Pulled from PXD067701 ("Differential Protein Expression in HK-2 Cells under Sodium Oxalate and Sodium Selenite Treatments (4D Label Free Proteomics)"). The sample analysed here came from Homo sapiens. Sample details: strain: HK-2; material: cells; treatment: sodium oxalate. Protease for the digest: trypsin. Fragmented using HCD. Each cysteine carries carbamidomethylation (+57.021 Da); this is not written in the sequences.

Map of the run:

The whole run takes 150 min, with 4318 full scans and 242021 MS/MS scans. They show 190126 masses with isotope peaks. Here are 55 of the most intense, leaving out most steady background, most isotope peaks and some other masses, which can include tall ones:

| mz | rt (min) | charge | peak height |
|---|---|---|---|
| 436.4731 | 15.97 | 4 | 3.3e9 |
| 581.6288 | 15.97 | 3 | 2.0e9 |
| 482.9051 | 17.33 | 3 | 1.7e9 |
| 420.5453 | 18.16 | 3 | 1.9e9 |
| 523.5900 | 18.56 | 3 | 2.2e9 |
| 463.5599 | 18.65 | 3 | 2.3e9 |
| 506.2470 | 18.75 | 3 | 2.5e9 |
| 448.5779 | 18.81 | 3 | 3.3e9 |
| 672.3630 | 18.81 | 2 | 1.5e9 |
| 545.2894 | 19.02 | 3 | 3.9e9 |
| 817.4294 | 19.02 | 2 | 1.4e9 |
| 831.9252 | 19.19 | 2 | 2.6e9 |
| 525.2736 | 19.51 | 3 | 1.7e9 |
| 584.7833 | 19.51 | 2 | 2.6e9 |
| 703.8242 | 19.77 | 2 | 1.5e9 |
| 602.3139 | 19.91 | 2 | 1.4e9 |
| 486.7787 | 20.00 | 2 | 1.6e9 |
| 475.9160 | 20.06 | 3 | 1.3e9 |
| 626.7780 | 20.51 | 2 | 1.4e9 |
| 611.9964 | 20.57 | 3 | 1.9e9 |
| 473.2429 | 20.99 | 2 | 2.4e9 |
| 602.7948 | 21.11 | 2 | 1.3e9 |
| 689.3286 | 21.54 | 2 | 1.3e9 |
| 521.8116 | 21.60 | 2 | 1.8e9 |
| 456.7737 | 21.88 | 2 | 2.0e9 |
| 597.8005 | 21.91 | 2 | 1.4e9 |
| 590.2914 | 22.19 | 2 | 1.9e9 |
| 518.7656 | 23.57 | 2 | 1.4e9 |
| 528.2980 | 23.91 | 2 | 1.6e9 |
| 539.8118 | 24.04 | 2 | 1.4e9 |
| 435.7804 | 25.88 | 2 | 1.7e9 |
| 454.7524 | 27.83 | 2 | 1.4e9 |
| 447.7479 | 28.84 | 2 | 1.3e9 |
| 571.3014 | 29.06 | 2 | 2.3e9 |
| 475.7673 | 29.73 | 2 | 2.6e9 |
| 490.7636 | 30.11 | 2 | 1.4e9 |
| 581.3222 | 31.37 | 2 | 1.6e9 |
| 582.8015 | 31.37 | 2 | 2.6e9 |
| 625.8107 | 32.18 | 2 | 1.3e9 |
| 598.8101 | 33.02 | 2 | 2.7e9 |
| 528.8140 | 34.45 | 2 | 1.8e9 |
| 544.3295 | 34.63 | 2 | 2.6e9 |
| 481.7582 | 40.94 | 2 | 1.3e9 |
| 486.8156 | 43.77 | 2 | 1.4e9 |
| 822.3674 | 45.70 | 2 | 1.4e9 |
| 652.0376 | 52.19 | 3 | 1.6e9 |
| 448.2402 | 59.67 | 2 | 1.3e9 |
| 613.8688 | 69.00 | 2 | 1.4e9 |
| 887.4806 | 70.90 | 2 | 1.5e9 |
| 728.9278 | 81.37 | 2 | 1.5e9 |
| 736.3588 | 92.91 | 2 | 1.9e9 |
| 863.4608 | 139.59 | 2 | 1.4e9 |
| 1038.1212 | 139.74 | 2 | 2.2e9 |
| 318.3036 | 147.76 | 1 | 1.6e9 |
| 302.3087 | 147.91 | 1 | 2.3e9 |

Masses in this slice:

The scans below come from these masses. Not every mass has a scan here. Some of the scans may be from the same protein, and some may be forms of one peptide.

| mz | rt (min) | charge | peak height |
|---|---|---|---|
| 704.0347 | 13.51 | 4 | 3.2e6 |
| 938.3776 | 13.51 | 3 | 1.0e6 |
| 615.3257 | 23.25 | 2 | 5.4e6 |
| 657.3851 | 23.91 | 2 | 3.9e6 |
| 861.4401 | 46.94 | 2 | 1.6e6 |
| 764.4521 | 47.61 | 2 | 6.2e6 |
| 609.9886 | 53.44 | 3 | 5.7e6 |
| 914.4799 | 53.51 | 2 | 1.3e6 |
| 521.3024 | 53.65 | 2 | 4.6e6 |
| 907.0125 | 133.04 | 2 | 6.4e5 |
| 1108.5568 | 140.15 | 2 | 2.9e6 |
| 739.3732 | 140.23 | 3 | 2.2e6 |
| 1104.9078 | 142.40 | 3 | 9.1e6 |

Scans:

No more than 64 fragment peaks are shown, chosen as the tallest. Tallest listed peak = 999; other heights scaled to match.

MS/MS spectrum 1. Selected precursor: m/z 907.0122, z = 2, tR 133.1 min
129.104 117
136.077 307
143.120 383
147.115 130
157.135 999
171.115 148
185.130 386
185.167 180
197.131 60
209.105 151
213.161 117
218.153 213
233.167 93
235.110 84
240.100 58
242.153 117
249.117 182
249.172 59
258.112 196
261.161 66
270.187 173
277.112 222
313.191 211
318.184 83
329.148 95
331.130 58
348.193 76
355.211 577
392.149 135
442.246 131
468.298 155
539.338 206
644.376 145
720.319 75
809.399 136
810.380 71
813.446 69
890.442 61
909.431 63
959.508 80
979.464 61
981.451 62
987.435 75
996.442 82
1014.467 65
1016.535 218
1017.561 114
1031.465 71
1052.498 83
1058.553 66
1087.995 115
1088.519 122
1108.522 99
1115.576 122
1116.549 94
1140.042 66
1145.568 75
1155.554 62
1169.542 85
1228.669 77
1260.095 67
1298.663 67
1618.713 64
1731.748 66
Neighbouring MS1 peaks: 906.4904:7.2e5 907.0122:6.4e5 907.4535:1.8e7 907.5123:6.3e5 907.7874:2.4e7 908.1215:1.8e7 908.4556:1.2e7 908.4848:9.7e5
Rank 1: TPVTWLVGPFAPGITEK [tentative]
Protein: Perilipin-3 (PLIN3, O60664), if the peptide is right
Explained peaks: 147.115 [y1 +K], 959.508 [y9], 1016.535 [y10 +G], 1228.669 [y12 +LV], 171.115 [a2]

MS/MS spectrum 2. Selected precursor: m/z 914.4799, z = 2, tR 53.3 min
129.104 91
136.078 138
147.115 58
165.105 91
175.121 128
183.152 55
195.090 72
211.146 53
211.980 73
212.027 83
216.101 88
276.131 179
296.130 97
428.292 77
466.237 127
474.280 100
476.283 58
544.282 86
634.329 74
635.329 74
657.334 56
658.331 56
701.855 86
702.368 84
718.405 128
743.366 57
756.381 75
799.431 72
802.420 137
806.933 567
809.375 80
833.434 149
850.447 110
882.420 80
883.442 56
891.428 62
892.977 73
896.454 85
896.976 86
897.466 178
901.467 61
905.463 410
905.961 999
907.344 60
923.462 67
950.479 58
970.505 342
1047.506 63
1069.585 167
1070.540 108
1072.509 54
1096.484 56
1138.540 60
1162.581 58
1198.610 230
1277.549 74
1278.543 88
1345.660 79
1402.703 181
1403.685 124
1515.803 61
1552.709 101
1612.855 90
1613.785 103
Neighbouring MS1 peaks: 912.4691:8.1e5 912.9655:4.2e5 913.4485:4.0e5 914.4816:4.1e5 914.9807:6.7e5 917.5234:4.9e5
Rank 1: QSPLGFEVHDEITVTR [confident]
Protein: Structural maintenance of chromosomes protein 2 (SMC2, O95347)
Explained peaks: 175.121 [y1 +R], 476.283 [y4 +TVT], 718.405 [y6 +EI], 833.434 [y7 +D], 970.505 [y8 +H], 1069.585 [y9 +V], 1198.610 [y10 +E], 1345.660 [y11 +F], 1402.703 [y12 +G], 701.855 [y12++], 1515.803 [y13 +L], 1612.855 [y14 +P], 806.933 [y14++], 850.447 [y15++ +S], 216.101 [b2 +QS], 296.130 [b3-NH3], 466.237 [b5-NH3], 905.463 [precursor-H2O++], 905.961 [precursor-NH3++], 183.152 [int(PL-CO)], 211.146 [int(PL)], 544.282 [int(PLGFE)]

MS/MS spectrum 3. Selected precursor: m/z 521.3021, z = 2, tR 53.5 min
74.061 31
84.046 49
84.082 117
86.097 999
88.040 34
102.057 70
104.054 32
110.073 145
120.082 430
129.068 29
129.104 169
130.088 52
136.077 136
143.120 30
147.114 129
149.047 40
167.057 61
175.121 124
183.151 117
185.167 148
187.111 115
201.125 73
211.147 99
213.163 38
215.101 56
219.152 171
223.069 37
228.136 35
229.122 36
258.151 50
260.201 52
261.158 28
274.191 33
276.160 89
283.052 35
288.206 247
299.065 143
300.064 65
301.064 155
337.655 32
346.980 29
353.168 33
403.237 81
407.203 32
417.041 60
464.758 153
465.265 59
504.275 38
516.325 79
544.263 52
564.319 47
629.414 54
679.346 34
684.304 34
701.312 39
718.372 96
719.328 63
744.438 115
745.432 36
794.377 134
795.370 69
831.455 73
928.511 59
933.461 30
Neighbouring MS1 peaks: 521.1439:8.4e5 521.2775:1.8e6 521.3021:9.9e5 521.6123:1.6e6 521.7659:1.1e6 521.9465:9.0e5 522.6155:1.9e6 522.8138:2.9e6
Rank 1: IPLLDVDEK [confident]
Protein: Microtubule-associated protein 4 (MAP4, P27816)
Explained peaks: 147.114 [y1 +K], 276.160 [y2 +E], 718.372 [y6], 831.455 [y7 +L], 928.511 [y8 +P], 464.758 [y8++], 211.147 [b2 +IP], 129.104 [y1-H2O], 130.088 [y1-NH3], 258.151 [y2-H2O], 183.151 [a2], 84.046 [imm. E-H2O], 84.082 [imm. K-NH3], 86.097 [imm. L/I], 88.040 [imm. D], 102.057 [imm. E]

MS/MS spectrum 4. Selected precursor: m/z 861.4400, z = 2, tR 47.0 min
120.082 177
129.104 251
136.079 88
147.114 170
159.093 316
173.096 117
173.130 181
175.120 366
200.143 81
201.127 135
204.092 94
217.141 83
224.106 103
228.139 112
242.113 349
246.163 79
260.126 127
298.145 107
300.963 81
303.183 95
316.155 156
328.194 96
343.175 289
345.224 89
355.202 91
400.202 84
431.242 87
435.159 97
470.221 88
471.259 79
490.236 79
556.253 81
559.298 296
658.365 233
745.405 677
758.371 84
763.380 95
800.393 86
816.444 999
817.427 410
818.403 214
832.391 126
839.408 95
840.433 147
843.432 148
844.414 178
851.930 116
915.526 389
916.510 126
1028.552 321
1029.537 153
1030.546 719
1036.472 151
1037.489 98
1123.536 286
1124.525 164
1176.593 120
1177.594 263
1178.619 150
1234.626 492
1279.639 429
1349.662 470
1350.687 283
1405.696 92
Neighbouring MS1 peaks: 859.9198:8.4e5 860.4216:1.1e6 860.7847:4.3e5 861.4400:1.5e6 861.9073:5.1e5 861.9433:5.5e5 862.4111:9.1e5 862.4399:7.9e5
Rank 1: ATSLDGFDVASVQQQR [confident]
Protein: Perilipin-3 (PLIN3, O60664)
Explained peaks: 175.120 [y1 +R], 303.183 [y2 +Q], 431.242 [y3 +Q], 559.298 [y4 +Q], 658.365 [y5 +V], 745.405 [y6 +S], 816.444 [y7 +A], 915.526 [y8 +V], 1030.546 [y9 +D], 1177.594 [y10 +F], 1234.626 [y11 +G], 1349.662 [y12 +D], 173.096 [b2 +AT], 260.126 [b3 +S], 242.113 [b3-H2O], 355.202 [b4-H2O], 470.221 [b5-H2O], 173.130 [int(SL-CO)], 200.143 [int(VQ-CO)], 201.127 [int(SL)], 228.139 [int(VQ)], 298.145 [int(SLD-H2O)], 316.155 [int(SLD)], 435.159 [int(DGFD)], 120.082 [imm. F]

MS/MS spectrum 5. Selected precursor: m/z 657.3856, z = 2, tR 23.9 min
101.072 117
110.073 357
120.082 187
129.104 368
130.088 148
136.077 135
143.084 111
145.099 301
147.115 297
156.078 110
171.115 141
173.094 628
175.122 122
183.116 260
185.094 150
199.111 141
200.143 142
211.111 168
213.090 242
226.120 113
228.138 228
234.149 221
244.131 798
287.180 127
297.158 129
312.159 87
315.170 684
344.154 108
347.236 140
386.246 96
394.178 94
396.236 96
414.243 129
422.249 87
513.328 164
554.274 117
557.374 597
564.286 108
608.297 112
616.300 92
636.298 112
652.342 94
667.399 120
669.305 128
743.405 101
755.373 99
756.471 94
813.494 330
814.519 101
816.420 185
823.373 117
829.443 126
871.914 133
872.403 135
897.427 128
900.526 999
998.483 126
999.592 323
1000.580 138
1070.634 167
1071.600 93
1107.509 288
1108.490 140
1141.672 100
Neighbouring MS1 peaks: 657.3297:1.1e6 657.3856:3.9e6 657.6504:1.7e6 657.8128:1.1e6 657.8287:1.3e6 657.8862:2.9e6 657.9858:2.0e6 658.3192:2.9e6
Rank 1: TAAAVSGAQPILSK [confident]
Protein: Perilipin-3 (PLIN3, O60664)
Explained peaks: 147.115 [y1 +K], 234.149 [y2 +S], 347.236 [y3 +L], 557.374 [y5 +PI], 756.471 [y7 +AQ], 813.494 [y8 +G], 900.526 [y9 +S], 999.592 [y10 +V], 1070.634 [y11 +A], 1141.672 [y12 +A], 173.094 [b2 +TA], 244.131 [b3 +A], 315.170 [b4 +A], 414.243 [b5 +V], 129.104 [y1-H2O], 130.088 [y1-NH3], 226.120 [b3-H2O], 297.158 [b4-H2O], 145.099 [a2], 386.246 [a5], 143.084 [int(AA)], 171.115 [int(AV)], 101.072 [imm. Q]

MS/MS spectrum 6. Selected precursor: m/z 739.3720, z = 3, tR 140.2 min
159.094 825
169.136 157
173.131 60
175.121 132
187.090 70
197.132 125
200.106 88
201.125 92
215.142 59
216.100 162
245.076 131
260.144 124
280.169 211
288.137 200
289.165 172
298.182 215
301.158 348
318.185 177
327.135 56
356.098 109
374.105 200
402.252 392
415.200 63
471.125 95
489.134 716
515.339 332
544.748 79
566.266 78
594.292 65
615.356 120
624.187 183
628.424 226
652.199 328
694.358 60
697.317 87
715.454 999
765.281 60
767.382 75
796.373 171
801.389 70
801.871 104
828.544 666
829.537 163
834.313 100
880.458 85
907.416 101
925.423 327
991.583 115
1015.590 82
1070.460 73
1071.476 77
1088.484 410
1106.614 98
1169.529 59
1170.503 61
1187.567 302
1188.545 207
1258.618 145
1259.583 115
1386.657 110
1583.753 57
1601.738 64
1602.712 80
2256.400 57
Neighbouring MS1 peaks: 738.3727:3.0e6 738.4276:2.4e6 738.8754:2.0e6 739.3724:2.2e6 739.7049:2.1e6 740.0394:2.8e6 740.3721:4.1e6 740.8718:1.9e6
Rank 1: EALDHMVEYVAQNTPVTWL [fairly confident]
Protein: Perilipin-3 (PLIN3, O60664)
Explained peaks: 318.185 [y2 +WL], 615.356 [y5 +PVT], 566.266 [b5], 697.317 [b6 +M], 796.373 [b7 +V], 925.423 [b8 +E], 1088.484 [b9 +Y], 544.748 [b9++], 1187.567 [b10 +V], 1386.657 [b12 +AQ], 1601.738 [b14 +NT], 801.389 [b14++], 907.416 [b8-H2O], 1070.460 [b9-H2O], 1169.529 [b10-H2O], 1583.753 [b14-H2O], 280.169 [int(TPV-H2O)], 298.182 [int(TPV)], 415.200 [int(AQNT)], 159.094 [imm. W]

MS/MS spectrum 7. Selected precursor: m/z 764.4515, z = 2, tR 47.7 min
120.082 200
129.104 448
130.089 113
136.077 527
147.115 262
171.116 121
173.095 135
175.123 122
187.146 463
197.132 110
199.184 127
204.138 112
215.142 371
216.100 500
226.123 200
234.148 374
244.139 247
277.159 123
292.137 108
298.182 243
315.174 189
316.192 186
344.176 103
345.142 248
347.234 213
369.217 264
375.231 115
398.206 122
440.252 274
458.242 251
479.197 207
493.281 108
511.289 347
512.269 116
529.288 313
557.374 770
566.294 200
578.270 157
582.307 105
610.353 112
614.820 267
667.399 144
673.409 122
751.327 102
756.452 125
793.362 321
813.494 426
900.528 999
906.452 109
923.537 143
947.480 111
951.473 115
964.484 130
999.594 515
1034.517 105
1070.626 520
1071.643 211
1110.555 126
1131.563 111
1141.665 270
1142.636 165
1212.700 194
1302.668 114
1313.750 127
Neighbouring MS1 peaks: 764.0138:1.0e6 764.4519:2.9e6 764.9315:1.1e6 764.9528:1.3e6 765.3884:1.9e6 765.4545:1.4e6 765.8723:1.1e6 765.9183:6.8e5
Compared with scan 5, this peptide measures about 214.13 Da heavier. The peaks in common include scan 5's y2, y3, y5, y8, y9, y10, y11 and y12.
Rank 1: TLTAAAVSGAQPILSK [confident]
Protein: Perilipin-3 (PLIN3, O60664)
Explained peaks: 147.115 [y1 +K], 234.148 [y2 +S], 347.234 [y3 +L], 557.374 [y5 +PI], 813.494 [y8 +GAQ], 900.528 [y9 +S], 999.594 [y10 +V], 1070.626 [y11 +A], 1141.665 [y12 +A], 1212.700 [y13 +A], 1313.750 [y14 +T], 215.142 [b2 +TL], 316.192 [b3 +T], 129.104 [y1-H2O], 130.089 [y1-NH3], 197.132 [b2-H2O], 298.182 [b3-H2O], 369.217 [b4-H2O], 440.252 [b5-H2O], 511.289 [b6-H2O], 610.353 [b7-H2O], 187.146 [a2], 171.116 [int(AV)], 173.095 [int(TA)], 226.123 [int(QP)]
Probable co-eluting peptide: TGGAYGEDLGADYNLSQVCDGK, charge 3, m/z 764.01; its peaks: 204.138 [y2], 216.100 [b3], 479.197 [y4], 578.270 [y5], 793.362 [y7], 906.452 [y8]

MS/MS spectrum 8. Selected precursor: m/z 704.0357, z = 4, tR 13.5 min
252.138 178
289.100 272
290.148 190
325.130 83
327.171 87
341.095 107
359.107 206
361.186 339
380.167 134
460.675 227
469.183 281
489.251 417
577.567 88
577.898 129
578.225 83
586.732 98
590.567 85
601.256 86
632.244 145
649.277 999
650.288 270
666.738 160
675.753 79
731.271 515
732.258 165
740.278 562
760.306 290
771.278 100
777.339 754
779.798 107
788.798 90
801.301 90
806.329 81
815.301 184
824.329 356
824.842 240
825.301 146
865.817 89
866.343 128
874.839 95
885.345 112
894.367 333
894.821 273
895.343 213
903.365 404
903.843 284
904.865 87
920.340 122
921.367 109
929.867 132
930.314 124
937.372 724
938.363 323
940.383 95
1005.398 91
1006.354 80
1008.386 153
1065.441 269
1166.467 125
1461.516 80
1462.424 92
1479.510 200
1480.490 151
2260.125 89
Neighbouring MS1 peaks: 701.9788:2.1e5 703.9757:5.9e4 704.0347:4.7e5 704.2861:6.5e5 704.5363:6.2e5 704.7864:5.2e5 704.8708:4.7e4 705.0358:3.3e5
Rank 1: ESCPCHPHGQCEPATGACQCQADR [confident]
Protein: Scavenger receptor class F member 1 (SCARF1, Q14162)
Explained peaks: 290.148 [y2 +DR], 361.186 [y3 +A], 489.251 [y4 +Q], 649.277 [y5 +C], 777.339 [y6 +Q], 937.372 [y7 +C], 469.183 [y7++], 1008.386 [y8 +A], 1065.441 [y9 +G], 1166.467 [y10 +T], 904.865 [y16++], 866.343 [y22+++], 895.343 [y23+++ +S], 675.753 [b11++], 1479.510 [b12 +E], 740.278 [b12++], 788.798 [b13++ +P], 824.329 [b14++ +A], 874.839 [b15++ +T], 903.365 [b16++ +G], 632.244 [y5-NH3], 760.306 [y6-NH3], 380.167 [y6-H2O++], 920.340 [y7-NH3], 460.675 [y7-NH3++], 359.107 [b3-H2O], 586.732 [b10-H2O++], 666.738 [b11-H2O++], 1461.516 [b12-H2O], 731.271 [b12-H2O++], 779.798 [b13-H2O++], 815.301 [b14-H2O++], 865.817 [b15-H2O++], 894.821 [b16-NH3++], 929.867 [b17-H2O++], 938.363 [precursor+++], 289.100 [int(QC)], 327.171 [int(PATG)]

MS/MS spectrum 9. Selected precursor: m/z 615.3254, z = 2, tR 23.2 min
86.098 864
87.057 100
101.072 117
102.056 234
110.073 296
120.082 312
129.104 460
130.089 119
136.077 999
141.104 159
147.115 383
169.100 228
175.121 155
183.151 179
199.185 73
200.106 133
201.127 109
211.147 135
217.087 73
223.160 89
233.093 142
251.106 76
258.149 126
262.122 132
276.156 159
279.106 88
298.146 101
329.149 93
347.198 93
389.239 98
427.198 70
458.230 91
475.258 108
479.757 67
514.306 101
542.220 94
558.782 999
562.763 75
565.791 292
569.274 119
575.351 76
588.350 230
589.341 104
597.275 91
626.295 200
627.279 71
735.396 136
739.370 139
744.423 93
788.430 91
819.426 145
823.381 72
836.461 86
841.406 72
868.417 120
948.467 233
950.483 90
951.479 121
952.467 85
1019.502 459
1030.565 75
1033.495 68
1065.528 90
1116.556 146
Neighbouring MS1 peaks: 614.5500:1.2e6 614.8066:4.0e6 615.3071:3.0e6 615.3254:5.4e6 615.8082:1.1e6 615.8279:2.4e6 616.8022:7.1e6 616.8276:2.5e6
Rank 1: LPAEEDSVLEK [confident]
Protein: Microtubule-associated protein 4 (MAP4, P27816)
Explained peaks: 147.115 [y1 +K], 276.156 [y2 +E], 575.351 [y5 +SVL], 819.426 [y7 +ED], 948.467 [y8 +E], 1019.502 [y9 +A], 1116.556 [y10 +P], 558.782 [y10++], 211.147 [b2 +LP], 841.406 [b8], 129.104 [y1-H2O], 130.089 [y1-NH3], 258.149 [y2-H2O], 1065.528 [b10-H2O], 183.151 [a2], 298.146 [int(PAE)], 542.220 [int(PAEED)], 86.098 [imm. L/I], 102.056 [imm. E]

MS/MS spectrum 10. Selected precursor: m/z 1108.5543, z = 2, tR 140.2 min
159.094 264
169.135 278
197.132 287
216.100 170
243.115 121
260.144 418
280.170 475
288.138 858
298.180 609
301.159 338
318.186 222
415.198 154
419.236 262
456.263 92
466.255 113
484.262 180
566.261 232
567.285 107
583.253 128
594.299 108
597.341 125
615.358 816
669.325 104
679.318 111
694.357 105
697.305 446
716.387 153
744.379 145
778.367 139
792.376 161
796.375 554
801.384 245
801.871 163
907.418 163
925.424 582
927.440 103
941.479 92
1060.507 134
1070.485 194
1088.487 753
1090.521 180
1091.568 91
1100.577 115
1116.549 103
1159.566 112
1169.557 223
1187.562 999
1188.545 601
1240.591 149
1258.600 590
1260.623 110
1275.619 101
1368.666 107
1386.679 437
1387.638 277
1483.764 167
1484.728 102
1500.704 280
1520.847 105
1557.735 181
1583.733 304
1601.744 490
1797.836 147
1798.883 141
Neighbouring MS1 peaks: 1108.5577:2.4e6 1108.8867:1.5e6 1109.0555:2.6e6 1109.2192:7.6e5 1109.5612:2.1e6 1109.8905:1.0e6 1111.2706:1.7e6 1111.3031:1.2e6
The same neutral mass as scan 6, in a different charge state and at about the same time. Shared peaks include scan 6's b8, b9, b10, b12, b14, b14++, y2 and y5.
Rank 1: EALDHMVEYVAQNTPVTWL [confident]
Protein: Perilipin-3 (PLIN3, O60664)
Explained peaks: 318.186 [y2 +WL], 419.236 [y3 +T], 615.358 [y5 +PV], 566.261 [b5], 697.305 [b6 +M], 796.375 [b7 +V], 925.424 [b8 +E], 1088.487 [b9 +Y], 1187.562 [b10 +V], 1258.600 [b11 +A], 1386.679 [b12 +Q], 1500.704 [b13 +N], 1601.744 [b14 +T], 801.384 [b14++], 1797.836 [b16 +PV], 597.341 [y5-H2O], 941.479 [y8-NH3], 778.367 [b7-H2O], 907.418 [b8-H2O], 1070.485 [b9-H2O], 1169.557 [b10-H2O], 1240.591 [b11-H2O], 1368.666 [b12-H2O], 1583.733 [b14-H2O], 792.376 [b14-H2O++], 1159.566 [a10], 169.135 [int(PV-CO)], 197.132 [int(PV)], 216.100 [int(NT)], 260.144 [int(TW-CO)], 280.170 [int(TPV-H2O)], 288.138 [int(TW)], 298.180 [int(TPV)], 415.198 [int(AQNT)], 484.262 [int(PVTW)], 159.094 [imm. W]

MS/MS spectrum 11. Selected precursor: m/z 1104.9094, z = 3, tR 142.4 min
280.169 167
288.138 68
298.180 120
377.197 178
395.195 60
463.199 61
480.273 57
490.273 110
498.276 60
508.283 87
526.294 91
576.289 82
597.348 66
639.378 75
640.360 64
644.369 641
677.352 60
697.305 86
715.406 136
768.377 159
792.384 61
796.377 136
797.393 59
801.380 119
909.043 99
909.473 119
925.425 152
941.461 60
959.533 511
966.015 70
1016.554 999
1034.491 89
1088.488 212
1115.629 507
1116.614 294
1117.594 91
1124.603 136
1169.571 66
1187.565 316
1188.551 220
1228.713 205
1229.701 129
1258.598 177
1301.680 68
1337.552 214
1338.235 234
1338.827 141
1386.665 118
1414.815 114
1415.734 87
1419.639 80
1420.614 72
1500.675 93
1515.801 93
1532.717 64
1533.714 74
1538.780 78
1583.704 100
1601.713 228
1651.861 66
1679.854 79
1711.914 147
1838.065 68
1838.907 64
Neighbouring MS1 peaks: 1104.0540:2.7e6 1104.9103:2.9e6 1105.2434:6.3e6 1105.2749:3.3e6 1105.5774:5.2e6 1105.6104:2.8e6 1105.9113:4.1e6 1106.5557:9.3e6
Against scan 6, this peptide measures about 1096.61 Da heavier. The peaks in common include scan 6's b6, b7, b8, b9, b10, b12, b14 and b14++. Shifted by that mass: scan 6's y2 to 1414.815 (y13 here).
Rank 1: EALDHMVEYVAQNTPVTWLVGPFAPGITEK [confident]
Protein: Perilipin-3 (PLIN3, O60664)
Explained peaks: 644.369 [y6], 715.406 [y7 +A], 959.533 [y9 +PF], 480.273 [y9++], 1016.554 [y10 +G], 1115.629 [y11 +V], 1228.713 [y12 +L], 1414.815 [y13 +W], 697.305 [b6], 796.377 [b7 +V], 925.425 [b8 +E], 1088.488 [b9 +Y], 1187.565 [b10 +V], 1258.598 [b11 +A], 1386.665 [b12 +Q], 1500.675 [b13 +N], 1601.713 [b14 +T], 801.380 [b14++], 1583.704 [b14-H2O], 792.384 [b14-H2O++], 941.461 [b17-NH3++], 1034.491 [b18-NH3++], 768.377 [a7], 280.169 [int(TPV-H2O)], 288.138 [int(TW)], 298.180 [int(TPV)], 597.348 [int(PVTWL)]

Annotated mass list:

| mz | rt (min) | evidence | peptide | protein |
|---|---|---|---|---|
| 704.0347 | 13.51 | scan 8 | ESCPCHPHGQCEPATGACQCQADR | SCARF1 |
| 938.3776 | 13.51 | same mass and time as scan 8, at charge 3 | ESCPCHPHGQCEPATGACQCQADR | SCARF1 |
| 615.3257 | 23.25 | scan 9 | LPAEEDSVLEK | MAP4 |
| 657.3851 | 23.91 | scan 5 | TAAAVSGAQPILSK | PLIN3 |
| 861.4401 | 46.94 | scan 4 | ATSLDGFDVASVQQQR | PLIN3 |
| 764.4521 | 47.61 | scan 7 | TLTAAAVSGAQPILSK | PLIN3 |
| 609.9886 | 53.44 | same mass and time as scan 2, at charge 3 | QSPLGFEVHDEITVTR | SMC2 |
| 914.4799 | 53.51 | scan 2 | QSPLGFEVHDEITVTR | SMC2 |
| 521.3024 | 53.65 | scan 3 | IPLLDVDEK | MAP4 |
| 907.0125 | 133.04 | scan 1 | TPVTWLVGPFAPGITEK (only a guess) | PLIN3, if the peptide is right |
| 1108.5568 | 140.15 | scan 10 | EALDHMVEYVAQNTPVTWL | PLIN3 |
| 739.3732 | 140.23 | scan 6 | EALDHMVEYVAQNTPVTWL | PLIN3 |
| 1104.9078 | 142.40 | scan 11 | EALDHMVEYVAQNTPVTWLVGPFAPGITEK | PLIN3 |

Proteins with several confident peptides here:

- Scans 3 and 9: 2 peptides of Microtubule-associated protein 4 (MAP4, P27816). These scans cover residues 48-56 and 637-647 of its 1152 residues.
- Scans 4, 5, 6, 7, 10 and 11: 5 peptides of Perilipin-3 (PLIN3, O60664). These scans cover residues 69-84, 215-230 and 399-428 of its 434 residues. Scan 1 may belong here too.